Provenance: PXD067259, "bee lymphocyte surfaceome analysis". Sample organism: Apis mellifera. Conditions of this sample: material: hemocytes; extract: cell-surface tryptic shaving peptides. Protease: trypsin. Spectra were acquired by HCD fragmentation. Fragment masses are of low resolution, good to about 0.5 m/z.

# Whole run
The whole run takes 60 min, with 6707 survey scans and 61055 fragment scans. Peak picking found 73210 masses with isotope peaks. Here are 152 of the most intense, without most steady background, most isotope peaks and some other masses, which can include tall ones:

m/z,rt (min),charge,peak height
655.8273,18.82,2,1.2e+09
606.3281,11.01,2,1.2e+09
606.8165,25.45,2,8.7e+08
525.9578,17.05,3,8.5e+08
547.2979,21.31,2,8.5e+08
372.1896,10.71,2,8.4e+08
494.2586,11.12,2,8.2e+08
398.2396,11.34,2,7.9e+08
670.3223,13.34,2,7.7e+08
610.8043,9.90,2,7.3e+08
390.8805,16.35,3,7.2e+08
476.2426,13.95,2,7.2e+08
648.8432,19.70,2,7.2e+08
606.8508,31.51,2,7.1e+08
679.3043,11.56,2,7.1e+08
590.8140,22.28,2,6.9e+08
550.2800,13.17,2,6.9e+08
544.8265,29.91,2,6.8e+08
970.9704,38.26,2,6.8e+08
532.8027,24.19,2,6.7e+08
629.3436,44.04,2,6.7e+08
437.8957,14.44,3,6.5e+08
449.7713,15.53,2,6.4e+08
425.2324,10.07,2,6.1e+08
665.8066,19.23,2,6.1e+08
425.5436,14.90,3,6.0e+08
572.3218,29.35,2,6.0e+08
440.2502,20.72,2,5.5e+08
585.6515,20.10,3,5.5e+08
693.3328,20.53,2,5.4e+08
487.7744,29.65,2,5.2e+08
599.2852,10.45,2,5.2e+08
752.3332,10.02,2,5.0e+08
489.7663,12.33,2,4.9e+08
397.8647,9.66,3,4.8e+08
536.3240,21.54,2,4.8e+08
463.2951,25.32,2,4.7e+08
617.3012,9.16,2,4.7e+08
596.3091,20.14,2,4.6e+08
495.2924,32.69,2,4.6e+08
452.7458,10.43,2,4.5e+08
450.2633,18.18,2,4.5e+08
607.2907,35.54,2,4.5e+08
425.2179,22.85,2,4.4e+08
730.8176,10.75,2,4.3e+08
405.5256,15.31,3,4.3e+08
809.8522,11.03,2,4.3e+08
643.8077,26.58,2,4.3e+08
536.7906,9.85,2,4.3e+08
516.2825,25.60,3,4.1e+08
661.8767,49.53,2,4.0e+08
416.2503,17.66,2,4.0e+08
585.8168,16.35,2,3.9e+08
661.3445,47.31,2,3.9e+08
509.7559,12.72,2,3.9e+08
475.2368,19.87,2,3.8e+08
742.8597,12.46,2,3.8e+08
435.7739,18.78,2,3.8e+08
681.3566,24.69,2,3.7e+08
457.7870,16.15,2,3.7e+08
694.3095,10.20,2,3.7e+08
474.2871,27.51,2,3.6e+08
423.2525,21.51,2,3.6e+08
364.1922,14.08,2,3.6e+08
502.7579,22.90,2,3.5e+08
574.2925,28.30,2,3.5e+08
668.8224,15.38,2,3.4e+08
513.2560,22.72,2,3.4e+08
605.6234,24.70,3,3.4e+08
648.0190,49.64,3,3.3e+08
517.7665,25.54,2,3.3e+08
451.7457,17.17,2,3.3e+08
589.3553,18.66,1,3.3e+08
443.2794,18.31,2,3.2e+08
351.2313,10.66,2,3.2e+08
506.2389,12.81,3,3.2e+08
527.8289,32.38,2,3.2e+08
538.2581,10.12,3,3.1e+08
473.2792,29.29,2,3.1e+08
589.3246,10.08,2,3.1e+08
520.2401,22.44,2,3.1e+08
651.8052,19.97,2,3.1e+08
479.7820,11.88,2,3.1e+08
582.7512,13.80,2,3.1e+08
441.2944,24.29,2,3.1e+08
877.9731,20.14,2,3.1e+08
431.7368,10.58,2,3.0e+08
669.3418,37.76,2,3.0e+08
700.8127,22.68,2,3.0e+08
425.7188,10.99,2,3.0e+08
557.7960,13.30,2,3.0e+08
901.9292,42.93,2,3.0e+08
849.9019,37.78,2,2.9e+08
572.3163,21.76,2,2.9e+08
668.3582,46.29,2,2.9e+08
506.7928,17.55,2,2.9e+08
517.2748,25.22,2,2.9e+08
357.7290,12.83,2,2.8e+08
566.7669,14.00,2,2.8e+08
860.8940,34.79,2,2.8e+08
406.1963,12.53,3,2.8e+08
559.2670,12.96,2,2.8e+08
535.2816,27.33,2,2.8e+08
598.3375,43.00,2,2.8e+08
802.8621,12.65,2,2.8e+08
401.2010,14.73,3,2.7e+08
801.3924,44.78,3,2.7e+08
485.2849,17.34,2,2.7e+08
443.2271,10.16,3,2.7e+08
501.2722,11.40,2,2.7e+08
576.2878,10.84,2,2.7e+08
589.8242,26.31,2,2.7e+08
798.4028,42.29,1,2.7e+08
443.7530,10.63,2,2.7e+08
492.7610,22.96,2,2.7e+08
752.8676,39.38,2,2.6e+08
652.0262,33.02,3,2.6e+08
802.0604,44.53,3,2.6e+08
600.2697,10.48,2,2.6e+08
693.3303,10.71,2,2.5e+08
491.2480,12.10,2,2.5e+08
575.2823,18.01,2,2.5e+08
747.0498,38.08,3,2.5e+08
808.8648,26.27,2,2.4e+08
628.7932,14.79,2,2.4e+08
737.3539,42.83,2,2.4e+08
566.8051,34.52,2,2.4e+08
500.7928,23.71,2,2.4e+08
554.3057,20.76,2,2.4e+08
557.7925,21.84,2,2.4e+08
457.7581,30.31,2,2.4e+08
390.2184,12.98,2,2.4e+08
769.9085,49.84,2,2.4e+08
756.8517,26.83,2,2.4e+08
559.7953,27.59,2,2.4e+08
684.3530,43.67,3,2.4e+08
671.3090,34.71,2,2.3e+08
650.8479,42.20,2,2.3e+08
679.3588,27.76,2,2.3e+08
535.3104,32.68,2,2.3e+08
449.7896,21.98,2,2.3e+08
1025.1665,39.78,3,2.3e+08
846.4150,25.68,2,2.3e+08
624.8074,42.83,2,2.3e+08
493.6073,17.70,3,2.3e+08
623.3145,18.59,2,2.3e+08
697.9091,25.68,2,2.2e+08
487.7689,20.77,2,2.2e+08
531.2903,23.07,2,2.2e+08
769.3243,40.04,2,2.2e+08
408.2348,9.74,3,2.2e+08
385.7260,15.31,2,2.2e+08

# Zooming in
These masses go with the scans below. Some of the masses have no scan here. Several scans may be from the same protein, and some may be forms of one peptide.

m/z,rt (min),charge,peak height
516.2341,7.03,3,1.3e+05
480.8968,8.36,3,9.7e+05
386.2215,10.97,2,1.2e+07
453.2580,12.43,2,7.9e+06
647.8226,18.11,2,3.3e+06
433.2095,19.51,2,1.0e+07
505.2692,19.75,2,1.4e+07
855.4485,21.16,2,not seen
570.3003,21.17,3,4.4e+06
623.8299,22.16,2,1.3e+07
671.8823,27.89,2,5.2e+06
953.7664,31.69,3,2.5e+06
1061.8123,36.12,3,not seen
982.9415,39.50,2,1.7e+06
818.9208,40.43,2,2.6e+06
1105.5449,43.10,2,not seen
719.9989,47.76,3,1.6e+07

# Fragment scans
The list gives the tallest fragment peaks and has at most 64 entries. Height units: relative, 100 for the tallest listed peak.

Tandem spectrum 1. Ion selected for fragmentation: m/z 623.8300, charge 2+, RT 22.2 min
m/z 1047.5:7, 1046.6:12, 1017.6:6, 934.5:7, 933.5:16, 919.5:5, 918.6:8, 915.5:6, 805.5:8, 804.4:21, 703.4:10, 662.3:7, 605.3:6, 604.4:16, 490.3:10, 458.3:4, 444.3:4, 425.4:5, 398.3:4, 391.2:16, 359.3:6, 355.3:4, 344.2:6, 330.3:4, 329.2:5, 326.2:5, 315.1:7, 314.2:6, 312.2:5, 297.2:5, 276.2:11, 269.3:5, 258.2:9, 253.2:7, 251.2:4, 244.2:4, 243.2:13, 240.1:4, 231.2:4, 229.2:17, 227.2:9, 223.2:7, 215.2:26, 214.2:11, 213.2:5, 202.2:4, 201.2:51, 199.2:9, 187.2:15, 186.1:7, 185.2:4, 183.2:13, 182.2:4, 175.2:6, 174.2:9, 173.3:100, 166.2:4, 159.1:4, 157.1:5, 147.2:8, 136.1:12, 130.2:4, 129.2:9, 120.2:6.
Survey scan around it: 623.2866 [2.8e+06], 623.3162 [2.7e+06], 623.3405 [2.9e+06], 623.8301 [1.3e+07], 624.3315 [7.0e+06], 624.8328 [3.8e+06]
ID: SIIETVNVDEK - 0.99
Assignments:
- y1-H2O, 129.2
- y1, 147.2
- a2, 173.3
- b2-H2O, 183.2
- b2, 201.2
- y2-H2O, 258.2
- y2, 276.2
- b3, 314.2
- y3, 391.2
- b4-H2O, 425.4
- y4, 490.3
- y5, 604.4
- y5 13C, 605.3
- y6, 703.4
- y7, 804.4
- y7 13C, 805.5
- y8-H2O, 915.5
- y8, 933.5
- y8 13C, 934.5
- y9, 1046.6
- y9 13C, 1047.5

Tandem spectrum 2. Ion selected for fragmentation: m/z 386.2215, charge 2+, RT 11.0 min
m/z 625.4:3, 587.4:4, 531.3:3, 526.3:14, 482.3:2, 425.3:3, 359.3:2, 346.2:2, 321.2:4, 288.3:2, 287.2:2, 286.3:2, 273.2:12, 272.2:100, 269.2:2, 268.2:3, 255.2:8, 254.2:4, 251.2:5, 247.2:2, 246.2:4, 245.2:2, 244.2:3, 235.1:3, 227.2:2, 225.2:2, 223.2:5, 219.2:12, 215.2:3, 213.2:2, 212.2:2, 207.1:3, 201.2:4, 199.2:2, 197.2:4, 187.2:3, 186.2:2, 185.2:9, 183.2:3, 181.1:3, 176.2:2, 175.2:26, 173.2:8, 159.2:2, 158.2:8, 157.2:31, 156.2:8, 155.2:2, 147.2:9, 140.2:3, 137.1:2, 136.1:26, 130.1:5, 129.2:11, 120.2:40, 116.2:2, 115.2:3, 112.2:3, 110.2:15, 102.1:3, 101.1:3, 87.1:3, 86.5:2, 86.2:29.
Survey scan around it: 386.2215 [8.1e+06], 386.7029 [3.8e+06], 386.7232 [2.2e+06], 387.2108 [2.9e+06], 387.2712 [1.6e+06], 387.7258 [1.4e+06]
ID: not identified

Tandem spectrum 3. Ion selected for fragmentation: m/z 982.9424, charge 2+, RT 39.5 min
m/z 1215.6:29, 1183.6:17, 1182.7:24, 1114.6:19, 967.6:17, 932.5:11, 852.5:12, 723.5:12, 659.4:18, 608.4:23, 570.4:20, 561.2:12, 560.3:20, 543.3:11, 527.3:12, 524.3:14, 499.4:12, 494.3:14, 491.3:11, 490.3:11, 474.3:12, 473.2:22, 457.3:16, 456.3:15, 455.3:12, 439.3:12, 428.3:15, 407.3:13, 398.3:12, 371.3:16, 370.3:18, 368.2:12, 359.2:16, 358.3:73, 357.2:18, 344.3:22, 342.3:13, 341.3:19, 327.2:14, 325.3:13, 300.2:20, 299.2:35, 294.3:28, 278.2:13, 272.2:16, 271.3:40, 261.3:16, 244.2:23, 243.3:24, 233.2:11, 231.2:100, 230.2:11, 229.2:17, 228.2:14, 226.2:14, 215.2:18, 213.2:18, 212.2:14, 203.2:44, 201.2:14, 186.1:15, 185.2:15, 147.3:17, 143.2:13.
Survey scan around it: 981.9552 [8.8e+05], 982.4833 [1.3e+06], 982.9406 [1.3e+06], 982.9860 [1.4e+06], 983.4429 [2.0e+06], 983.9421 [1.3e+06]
ID: TEIENYTFDEDNSIFK - 0.99
Assignments:
- y1, 147.3
- a2, 203.2
- b2-H2O, 213.2
- b2, 231.2
- y2, 294.3
- b3, 344.3
- y3, 407.3
- b4-H2O, 455.3
- b4, 473.2
- y4, 494.3
- b5-NH3, 570.4
- y5, 608.4
- y6, 723.5
- y7, 852.5
- y15^2+, 932.5
- y8, 967.6
- y9, 1114.6
- y10, 1215.6

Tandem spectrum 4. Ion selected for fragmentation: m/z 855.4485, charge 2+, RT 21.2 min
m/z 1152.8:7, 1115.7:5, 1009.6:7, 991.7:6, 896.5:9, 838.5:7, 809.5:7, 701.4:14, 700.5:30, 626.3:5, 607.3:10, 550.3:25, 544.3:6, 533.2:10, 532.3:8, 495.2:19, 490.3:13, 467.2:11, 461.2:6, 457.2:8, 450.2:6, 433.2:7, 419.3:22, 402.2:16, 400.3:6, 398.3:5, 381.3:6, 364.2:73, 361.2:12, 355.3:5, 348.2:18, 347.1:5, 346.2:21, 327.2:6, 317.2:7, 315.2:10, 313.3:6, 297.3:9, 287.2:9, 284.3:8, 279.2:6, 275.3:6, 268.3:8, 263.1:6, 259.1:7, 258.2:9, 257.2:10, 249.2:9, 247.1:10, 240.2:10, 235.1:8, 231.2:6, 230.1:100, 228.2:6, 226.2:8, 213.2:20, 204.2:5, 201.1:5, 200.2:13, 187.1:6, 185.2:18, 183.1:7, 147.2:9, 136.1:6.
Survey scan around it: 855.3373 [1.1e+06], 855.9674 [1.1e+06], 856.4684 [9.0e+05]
ID: LSNIEHDSIPIGSAQK as its M+1 isotope - 0.99
Assignments:
- y1, 147.2
- b2-H2O, 183.1
- y2-H2O, 257.2
- y2, 275.3
- a3, 287.2
- b3-H2O, 297.3
- b3, 315.2
- y3, 346.2
- a4, 400.3
- y4, 433.2
- y5, 490.3
- y7, 700.5
- y7 13C, 701.4
- b7, 809.5
- b8, 896.5
- b9-H2O, 991.7
- b9, 1009.6
- y11, 1152.8

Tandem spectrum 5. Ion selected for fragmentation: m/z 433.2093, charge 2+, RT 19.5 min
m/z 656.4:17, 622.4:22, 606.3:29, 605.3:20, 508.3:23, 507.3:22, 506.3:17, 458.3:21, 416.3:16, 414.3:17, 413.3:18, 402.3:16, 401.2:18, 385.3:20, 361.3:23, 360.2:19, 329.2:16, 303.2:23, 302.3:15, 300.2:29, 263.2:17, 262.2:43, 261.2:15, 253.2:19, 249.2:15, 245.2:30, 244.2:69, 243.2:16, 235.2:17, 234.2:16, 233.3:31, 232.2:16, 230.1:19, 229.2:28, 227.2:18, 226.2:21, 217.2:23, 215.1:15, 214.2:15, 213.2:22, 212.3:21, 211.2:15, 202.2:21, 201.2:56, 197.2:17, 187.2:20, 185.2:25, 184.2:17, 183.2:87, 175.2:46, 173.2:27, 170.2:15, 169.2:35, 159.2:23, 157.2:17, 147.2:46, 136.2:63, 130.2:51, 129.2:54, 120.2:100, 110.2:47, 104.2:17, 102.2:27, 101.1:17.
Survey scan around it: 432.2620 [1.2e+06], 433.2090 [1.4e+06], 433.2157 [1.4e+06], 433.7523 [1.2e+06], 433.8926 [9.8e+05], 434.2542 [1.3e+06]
ID: MLDFDPK - 0.55
Assignments:
- imm F, 120.2
- y1-H2O, 129.2
- y1, 147.2
- a2, 217.2
- y2-H2O, 226.2
- y2, 244.2
- b3, 360.2
- y4, 506.3
- b4, 507.3
- b5, 622.4

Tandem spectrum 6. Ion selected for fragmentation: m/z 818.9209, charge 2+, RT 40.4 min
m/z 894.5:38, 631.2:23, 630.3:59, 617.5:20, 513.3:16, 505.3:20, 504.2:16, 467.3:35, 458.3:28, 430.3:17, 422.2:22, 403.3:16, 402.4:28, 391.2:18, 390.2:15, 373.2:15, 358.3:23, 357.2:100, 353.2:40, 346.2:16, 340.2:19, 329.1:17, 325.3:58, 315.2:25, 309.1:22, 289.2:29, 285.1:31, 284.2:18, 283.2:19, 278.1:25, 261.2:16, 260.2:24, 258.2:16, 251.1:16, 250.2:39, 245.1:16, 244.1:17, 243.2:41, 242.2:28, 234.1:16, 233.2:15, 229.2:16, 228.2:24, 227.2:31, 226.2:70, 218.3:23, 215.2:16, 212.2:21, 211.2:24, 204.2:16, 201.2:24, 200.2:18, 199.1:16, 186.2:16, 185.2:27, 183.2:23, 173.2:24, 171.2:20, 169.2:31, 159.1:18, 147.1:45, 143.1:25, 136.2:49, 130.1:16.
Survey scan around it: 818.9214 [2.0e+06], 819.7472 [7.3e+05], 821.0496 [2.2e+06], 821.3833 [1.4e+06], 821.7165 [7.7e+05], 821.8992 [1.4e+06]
ID: (pyro)-QAGLNYINYSQIAAK - 0.99
Assignments:
- y1-NH3, 130.1
- imm Y, 136.2
- y1, 147.1
- b2, 183.2
- y2, 218.3
- y3, 289.2
- b4, 353.2
- y4, 402.4
- b5, 467.3
- y5-NH3, 513.3
- y6, 617.5
- b6, 630.3
- b6 13C, 631.2
- y8, 894.5

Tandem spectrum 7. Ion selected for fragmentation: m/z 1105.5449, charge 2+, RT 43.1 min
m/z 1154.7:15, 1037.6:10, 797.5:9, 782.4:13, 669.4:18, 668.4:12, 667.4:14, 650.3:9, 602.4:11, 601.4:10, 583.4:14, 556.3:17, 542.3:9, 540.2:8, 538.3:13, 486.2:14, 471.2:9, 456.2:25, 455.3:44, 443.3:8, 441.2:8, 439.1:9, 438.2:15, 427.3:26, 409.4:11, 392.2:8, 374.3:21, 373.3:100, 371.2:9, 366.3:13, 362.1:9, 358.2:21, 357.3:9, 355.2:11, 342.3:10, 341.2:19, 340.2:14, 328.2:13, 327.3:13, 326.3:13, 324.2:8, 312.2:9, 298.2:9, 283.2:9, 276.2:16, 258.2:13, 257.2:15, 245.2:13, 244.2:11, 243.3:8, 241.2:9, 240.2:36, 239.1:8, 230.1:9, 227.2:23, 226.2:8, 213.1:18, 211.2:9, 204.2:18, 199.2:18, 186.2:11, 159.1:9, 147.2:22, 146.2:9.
ID: QQTDPDLEQPTLDELIPEK as its M+1 isotope - 0.90
Assignments:
- y1, 147.2
- b2-H2O, 239.1
- b2-NH3, 240.2
- b2, 257.2
- y2, 276.2
- b3-H2O, 340.2
- b3-NH3, 341.2
- b3, 358.2
- y3, 373.3
- y3 13C, 374.3
- b4-H2O, 455.3
- y4, 486.2
- a5, 542.3
- b6-H2O, 667.4
- b9-H2O, 1037.6
- y10, 1154.7

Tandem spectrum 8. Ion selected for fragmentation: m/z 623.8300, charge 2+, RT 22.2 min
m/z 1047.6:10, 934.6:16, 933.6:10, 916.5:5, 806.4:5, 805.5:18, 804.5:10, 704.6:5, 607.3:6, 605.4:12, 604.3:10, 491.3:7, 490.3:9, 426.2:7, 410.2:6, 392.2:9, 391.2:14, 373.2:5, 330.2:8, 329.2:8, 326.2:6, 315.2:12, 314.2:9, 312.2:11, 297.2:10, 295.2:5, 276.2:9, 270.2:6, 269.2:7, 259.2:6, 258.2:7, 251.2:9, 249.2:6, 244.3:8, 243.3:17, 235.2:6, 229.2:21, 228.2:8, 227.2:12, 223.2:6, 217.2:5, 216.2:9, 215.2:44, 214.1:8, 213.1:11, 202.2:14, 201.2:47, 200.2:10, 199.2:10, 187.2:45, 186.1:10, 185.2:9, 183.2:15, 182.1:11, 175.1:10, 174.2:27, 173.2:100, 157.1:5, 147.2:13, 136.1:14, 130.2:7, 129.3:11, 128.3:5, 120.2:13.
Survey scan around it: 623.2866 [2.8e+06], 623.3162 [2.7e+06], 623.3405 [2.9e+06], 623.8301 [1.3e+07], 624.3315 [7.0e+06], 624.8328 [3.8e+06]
Same precursor as scan 1 and at about the same time. Shared peaks include scan 1's b3, y1, y2, y3, y4, y5, y7 and y8.
ID: SIIETVNVDEK - 0.99
Assignments:
- y1-H2O, 129.3
- y1, 147.2
- a2, 173.2
- b2-H2O, 183.2
- b2, 201.2
- y2-H2O, 258.2
- y2, 276.2
- b3, 314.2
- y3-H2O, 373.2
- y3, 391.2
- y4, 490.3
- y5, 604.3
- y7, 804.5
- y8-NH3, 916.5
- y8, 933.6

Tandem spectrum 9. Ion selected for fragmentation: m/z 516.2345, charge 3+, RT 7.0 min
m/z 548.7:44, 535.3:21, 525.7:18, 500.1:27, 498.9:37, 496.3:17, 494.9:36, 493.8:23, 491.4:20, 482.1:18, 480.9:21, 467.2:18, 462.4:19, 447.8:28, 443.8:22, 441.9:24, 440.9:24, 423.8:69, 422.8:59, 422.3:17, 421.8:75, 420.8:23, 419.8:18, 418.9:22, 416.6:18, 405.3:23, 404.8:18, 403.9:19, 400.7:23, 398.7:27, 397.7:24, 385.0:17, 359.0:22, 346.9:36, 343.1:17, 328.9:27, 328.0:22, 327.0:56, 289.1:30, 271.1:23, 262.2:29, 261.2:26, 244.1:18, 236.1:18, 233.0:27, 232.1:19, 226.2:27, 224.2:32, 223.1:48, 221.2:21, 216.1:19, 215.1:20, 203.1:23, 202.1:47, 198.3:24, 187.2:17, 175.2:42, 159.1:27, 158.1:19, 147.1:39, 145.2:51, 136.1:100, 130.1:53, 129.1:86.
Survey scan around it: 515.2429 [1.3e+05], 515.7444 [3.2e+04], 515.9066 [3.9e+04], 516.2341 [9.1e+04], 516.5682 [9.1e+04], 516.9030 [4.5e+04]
ID: NSDFSTRNSTDFR - 0.30
Assignments:
- y1, 175.2
- b2, 202.1
- a3, 289.1
- b6^2+, 327.0
- y8^2+, 498.9

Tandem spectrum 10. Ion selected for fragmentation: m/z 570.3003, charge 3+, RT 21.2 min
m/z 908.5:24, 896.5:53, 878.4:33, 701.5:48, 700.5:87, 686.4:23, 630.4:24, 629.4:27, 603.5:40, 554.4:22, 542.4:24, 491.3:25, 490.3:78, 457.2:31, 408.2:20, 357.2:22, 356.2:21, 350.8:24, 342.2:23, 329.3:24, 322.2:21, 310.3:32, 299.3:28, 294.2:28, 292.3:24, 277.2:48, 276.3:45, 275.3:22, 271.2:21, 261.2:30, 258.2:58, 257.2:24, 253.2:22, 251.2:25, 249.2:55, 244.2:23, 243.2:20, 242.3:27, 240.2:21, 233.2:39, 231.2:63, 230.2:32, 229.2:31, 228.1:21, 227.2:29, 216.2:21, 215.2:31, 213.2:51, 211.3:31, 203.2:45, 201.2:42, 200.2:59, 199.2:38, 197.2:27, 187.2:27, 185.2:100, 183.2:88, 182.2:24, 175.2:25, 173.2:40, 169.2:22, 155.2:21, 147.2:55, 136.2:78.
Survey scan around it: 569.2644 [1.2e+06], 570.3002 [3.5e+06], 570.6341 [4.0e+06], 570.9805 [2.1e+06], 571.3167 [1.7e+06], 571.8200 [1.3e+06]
ID: LSNIEHDSIPIGSAQK - 0.99
Assignments:
- y1, 147.2
- a2, 173.2
- b2-H2O, 183.2
- y2-H2O, 257.2
- y2, 275.3
- y7^2+, 350.8
- y5, 490.3
- y5 13C, 491.3
- y6, 603.5
- y7, 700.5
- y7 13C, 701.5
- b8, 896.5

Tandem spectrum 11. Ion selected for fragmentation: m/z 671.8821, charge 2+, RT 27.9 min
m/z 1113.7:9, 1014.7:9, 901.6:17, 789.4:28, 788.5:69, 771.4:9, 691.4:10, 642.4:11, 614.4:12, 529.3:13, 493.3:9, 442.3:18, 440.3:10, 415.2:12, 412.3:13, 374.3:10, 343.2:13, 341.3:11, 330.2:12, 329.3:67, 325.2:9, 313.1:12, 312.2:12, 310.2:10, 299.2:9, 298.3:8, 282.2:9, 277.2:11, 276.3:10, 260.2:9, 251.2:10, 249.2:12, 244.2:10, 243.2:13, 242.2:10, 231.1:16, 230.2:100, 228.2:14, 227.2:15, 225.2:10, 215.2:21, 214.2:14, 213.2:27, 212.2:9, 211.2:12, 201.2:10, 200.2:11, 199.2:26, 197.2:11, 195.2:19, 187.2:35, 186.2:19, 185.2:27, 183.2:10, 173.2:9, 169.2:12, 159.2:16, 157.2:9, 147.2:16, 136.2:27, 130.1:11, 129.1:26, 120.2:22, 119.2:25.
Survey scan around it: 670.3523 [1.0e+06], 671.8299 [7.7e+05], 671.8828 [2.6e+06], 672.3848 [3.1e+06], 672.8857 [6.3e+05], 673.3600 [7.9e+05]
ID: TQVIIPTTDNLK - 0.99
Assignments:
- y1-H2O, 129.1
- y1, 147.2
- b2-NH3, 213.2
- b2, 230.2
- y2, 260.2
- b3-NH3, 312.2
- b3, 329.3
- y3, 374.3
- b4, 442.3
- y6, 691.4
- y7-NH3, 771.4
- y7, 788.5
- y7 13C, 789.4
- y8, 901.6
- y9, 1014.7
- y10, 1113.7

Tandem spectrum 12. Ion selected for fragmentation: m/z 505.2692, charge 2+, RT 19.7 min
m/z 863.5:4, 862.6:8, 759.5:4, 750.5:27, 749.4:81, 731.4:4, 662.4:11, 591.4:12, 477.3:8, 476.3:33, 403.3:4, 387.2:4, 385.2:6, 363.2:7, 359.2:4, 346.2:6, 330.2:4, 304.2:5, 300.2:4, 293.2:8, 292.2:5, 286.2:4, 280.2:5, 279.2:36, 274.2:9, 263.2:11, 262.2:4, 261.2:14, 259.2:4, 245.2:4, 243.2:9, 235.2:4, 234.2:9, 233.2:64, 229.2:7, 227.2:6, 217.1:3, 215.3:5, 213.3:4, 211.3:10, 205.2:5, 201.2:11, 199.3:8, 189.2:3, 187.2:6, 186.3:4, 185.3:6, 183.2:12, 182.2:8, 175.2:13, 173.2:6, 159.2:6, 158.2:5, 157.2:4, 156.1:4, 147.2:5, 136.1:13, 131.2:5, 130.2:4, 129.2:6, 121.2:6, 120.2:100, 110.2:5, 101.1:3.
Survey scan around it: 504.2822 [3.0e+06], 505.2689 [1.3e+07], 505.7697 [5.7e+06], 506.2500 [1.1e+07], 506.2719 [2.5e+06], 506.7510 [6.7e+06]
ID: FLSADISTR - 0.99
Assignments:
- y1, 175.2
- a2, 233.2
- b2-H2O, 243.2
- y2-NH3, 259.2
- b2, 261.2
- b3-H2O, 330.2
- y3-NH3, 346.2
- y3, 363.2
- y4, 476.3
- y4 13C, 477.3
- y5, 591.4
- y6, 662.4
- y7-H2O, 731.4
- y7, 749.4
- y7 13C, 750.5
- y8, 862.6
- y8 13C, 863.5

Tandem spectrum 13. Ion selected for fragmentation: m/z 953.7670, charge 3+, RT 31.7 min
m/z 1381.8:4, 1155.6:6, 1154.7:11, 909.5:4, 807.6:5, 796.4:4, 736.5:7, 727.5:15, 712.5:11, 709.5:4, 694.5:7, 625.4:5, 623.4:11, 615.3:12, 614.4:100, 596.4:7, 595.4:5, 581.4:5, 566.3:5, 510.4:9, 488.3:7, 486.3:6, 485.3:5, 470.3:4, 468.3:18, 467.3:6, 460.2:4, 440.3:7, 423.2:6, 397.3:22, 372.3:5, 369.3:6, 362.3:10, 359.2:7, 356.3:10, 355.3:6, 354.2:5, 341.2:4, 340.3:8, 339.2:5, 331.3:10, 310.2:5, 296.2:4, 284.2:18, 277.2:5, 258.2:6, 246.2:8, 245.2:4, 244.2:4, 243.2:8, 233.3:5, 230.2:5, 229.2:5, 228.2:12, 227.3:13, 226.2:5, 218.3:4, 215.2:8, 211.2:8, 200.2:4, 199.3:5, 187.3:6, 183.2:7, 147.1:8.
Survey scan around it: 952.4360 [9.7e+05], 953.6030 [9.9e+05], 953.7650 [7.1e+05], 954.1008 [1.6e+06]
ID: LNQEFENNMNDENIDNNVSHEIVK - 0.90
Assignments:
- y1, 147.1
- b2-NH3, 211.2
- y2, 246.2
- b3-NH3, 339.2
- b3, 356.3
- y3, 359.2
- b4-H2O, 467.3
- b4-NH3, 468.3
- y4-H2O, 470.3
- b4, 485.3
- y4, 488.3
- b5-H2O, 614.4
- y5, 625.4
- y6-H2O, 694.5
- y6, 712.5
- y10, 1154.7
- y10 13C, 1155.6
- y12, 1381.8

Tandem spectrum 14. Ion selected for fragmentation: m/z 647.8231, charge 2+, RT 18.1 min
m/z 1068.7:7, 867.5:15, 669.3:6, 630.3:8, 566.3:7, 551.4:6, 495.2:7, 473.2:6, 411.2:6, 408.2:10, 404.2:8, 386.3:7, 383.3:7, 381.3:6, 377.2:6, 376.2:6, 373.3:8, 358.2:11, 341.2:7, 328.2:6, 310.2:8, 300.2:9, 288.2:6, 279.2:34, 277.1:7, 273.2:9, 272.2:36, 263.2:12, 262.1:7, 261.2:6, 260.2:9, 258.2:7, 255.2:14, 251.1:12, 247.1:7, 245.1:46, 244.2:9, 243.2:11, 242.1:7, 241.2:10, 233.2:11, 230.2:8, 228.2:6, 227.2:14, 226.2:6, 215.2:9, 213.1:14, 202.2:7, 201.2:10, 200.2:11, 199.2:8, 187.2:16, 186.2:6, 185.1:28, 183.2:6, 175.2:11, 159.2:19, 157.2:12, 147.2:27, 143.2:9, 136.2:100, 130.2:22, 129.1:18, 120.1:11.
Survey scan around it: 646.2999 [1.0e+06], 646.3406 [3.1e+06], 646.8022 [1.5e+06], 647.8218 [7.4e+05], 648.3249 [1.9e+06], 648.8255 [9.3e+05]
ID: WIQTEAANAYK - 0.99
Assignments:
- y1-H2O, 129.1
- y1-NH3, 130.2
- imm Y, 136.2
- y1, 147.2
- a2, 272.2
- b2, 300.2
- y2, 310.2
- y3, 381.3
- b3-NH3, 411.2
- y4, 495.2
- y5, 566.3
- a5, 630.3
- y8, 867.5

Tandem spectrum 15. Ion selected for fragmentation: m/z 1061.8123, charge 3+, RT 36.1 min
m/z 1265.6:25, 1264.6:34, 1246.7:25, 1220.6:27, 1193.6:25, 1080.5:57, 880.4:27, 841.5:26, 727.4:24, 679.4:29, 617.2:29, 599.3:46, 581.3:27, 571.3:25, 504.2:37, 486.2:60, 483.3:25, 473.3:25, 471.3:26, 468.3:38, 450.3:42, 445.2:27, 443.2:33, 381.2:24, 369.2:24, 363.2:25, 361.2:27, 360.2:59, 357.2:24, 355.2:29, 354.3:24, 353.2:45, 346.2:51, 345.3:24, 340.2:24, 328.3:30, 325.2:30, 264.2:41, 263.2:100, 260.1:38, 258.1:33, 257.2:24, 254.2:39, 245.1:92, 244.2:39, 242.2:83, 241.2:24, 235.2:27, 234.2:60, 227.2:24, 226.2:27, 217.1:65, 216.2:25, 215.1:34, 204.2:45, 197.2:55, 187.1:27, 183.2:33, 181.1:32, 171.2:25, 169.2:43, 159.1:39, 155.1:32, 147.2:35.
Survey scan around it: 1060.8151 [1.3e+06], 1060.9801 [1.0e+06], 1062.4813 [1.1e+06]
ID: DETGTLQPVYLTEDGHYAIAENSNDSESK - 0.90
Assignments:
- y1, 147.2
- a2, 217.1
- y2, 234.2
- b2, 245.1
- b3-H2O, 328.3
- y6^2+, 340.2
- y3-H2O, 345.3
- b3, 346.2
- y3, 363.2
- y4, 450.3
- b5-H2O, 486.2
- b5, 504.2
- b6-H2O, 599.3
- b6, 617.2
- y6, 679.4
- b7-H2O, 727.4
- y8, 880.4
- y10, 1080.5
- y11, 1193.6
- y12-H2O, 1246.7
- y12, 1264.6
- y12 13C, 1265.6

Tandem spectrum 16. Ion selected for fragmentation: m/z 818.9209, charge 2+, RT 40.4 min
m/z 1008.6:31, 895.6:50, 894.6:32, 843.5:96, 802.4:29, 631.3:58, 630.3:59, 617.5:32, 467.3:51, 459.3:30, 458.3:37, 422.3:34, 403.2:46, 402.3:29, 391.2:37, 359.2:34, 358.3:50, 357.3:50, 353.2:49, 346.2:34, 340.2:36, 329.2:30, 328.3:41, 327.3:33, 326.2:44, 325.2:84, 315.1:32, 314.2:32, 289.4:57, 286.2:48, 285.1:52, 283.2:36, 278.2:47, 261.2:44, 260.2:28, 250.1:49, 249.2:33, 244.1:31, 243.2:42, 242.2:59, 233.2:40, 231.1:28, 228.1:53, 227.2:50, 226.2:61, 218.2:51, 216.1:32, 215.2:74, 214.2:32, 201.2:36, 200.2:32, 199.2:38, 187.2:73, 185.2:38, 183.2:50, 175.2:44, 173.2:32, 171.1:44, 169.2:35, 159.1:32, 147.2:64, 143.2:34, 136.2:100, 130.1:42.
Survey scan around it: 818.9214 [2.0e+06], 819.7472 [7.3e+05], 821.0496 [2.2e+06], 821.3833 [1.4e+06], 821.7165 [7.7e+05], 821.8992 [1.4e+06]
The same precursor as scan 6 and at about the same time. Recurring here: that scan's b5, b6, y1, y2, y3, y4, y6 and y8.
ID: (pyro)-QAGLNYINYSQIAAK - 0.99
Assignments:
- imm Y, 136.2
- y1, 147.2
- b2, 183.2
- y2, 218.2
- y3, 289.4
- b4, 353.2
- y4, 402.3
- b5, 467.3
- y6, 617.5
- b6, 630.3
- y8, 894.6

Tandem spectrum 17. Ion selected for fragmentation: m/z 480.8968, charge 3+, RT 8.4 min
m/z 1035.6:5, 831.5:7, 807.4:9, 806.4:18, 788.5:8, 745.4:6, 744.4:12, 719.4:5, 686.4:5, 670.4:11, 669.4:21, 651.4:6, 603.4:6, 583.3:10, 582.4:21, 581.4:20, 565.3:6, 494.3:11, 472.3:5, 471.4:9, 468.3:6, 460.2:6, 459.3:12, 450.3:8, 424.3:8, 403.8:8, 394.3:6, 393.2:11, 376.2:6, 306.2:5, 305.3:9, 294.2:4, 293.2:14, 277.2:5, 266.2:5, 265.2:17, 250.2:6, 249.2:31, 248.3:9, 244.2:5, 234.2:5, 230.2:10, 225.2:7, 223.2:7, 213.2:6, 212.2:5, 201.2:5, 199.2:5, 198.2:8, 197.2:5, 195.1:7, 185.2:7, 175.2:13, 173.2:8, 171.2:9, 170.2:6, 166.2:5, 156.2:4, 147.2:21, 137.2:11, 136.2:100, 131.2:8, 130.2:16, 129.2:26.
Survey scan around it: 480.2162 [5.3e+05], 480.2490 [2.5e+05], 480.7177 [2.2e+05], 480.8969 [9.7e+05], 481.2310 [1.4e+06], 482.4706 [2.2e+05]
ID: IYETQHSGGYGTK - 0.99
Assignments:
- y1-H2O, 129.2
- imm Y, 136.2
- y1, 147.2
- y2-H2O, 230.2
- y2, 248.3
- a2, 249.2
- b2, 277.2
- y3, 305.3
- y8^2+, 403.8
- y4, 468.3
- y6-NH3, 565.3
- y6, 582.4
- y6 13C, 583.3
- y7-H2O, 651.4
- y7, 669.4
- y7 13C, 670.4
- y8-H2O, 788.5
- y8, 806.4
- y8 13C, 807.4
- y10, 1035.6

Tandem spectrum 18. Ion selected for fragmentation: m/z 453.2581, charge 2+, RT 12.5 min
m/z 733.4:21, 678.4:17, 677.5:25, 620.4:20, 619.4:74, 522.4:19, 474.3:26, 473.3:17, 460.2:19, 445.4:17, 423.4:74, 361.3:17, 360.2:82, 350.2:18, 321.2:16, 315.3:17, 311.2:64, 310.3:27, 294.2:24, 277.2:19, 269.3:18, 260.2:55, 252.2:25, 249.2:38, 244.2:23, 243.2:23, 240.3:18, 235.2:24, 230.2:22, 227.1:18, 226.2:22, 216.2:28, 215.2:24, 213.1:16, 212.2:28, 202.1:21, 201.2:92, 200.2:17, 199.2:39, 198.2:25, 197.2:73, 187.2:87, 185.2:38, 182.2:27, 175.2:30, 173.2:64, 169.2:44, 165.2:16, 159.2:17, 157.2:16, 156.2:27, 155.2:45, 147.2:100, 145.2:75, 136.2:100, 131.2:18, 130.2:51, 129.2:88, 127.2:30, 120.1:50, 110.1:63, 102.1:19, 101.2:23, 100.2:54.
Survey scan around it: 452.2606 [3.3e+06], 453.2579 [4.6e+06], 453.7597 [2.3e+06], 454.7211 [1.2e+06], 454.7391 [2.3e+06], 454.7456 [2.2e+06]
ID: ATNPVYLK - 0.99
Assignments:
- y1-H2O, 129.2
- imm Y, 136.2
- a2, 145.2
- y1, 147.2
- b2-H2O, 155.2
- b2, 173.2
- y2, 260.2
- b3-H2O, 269.3
- y5^2+, 310.3
- y3, 423.4
- y4, 522.4
- y5, 619.4
- y5 13C, 620.4
- y6, 733.4

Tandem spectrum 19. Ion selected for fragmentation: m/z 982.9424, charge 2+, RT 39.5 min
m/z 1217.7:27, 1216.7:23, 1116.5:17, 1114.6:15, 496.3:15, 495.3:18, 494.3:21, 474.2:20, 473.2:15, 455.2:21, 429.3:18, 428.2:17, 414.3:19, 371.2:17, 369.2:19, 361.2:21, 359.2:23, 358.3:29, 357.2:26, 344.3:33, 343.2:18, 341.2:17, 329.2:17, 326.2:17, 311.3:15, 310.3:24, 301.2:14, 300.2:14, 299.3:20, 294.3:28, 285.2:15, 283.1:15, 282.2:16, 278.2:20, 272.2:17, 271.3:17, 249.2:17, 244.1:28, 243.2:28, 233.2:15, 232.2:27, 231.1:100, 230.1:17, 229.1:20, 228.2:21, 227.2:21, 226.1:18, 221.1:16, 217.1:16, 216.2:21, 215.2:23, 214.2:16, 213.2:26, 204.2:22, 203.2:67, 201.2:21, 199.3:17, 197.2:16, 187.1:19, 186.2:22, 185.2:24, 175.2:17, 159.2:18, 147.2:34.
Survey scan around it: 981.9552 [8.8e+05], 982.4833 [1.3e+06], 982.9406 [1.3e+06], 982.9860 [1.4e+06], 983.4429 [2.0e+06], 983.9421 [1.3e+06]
The same precursor as scan 3 and at about the same time. The peaks in common include that scan's b2, b3, b4, y1, y2, y4 and y9.
ID: TEIENYTFDEDNSIFK - 0.90
Assignments:
- y1, 147.2
- a2, 203.2
- b2-H2O, 213.2
- b2, 231.1
- y2, 294.3
- b3-H2O, 326.2
- b3, 344.3
- b4-H2O, 455.2
- b4, 473.2
- y4, 494.3
- y9, 1114.6

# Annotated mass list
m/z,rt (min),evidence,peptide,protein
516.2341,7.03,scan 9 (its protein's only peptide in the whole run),NSDFSTRNSTDFR (only a guess),"Uncharacterized protein LOC408957 isoform X1 (A0A7M7M0S5), if the peptide is right (rests on one peptide)"
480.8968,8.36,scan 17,IYETQHSGGYGTK,Zinc finger protein 62 isoform X1 (A0A7M7R6J7)
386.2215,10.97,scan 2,unknown,-
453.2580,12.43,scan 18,ATNPVYLK,Protein ABHD16A (A0A7M7MKZ7)
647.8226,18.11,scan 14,WIQTEAANAYK,"N-alpha-acetyltransferase 15, NatA auxiliary subunit (A0A7M7R4W1)"
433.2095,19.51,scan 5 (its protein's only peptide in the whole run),MLDFDPK (uncertain),"dual-specificity kinase (A0A7M7MWQ7), if the peptide is right (rests on one peptide)"
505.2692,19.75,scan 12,FLSADISTR,Protein ABHD16A (A0A7M7MKZ7)
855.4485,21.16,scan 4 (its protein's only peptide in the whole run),LSNIEHDSIPIGSAQK as its M+1 isotope,"39S ribosomal protein L2, mitochondrial (A0A7M7GVM3) (rests on one peptide)"
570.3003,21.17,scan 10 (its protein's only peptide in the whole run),LSNIEHDSIPIGSAQK,"39S ribosomal protein L2, mitochondrial (A0A7M7GVM3) (rests on one peptide)"
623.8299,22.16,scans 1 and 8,SIIETVNVDEK,Protein ABHD16A (A0A7M7MKZ7)
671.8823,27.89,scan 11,TQVIIPTTDNLK,Zinc finger protein 62 isoform X1 (A0A7M7R6J7)
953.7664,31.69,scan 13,LNQEFENNMNDENIDNNVSHEIVK,Zinc finger protein 62 isoform X1 (A0A7M7R6J7)
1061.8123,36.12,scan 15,DETGTLQPVYLTEDGHYAIAENSNDSESK,Zinc finger protein 62 isoform X1 (A0A7M7R6J7)
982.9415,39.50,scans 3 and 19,TEIENYTFDEDNSIFK,Zinc finger protein 62 isoform X1 (A0A7M7R6J7)
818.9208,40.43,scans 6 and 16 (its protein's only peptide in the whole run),(pyro)-QAGLNYINYSQIAAK,Protein stunted isoform X1 (A0A7M7FZI1) (rests on one peptide)
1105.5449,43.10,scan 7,QQTDPDLEQPTLDELIPEK as its M+1 isotope,"N-alpha-acetyltransferase 15, NatA auxiliary subunit (A0A7M7R4W1)"
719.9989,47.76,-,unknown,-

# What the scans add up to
- Scans 1, 8, 12 and 18: 3 peptides of Protein ABHD16A (LOC411908, A0A7M7MKZ7). These scans cover residues 104-111, 453-461 and 463-473 of its 547 residues.
- Scans 3, 11, 13, 15, 17 and 19: 5 peptides of Zinc finger protein 62 isoform X1 (LOC413515, A0A7M7R6J7). These scans cover residues 81-96, 200-223, 342-370, 435-446 and 679-691 of its 708 residues.
- Scans 7 and 14: 2 peptides of N-alpha-acetyltransferase 15, NatA auxiliary subunit (LOC411163, A0A7M7R4W1). These scans cover residues 485-495 and 627-645 of its 856 residues.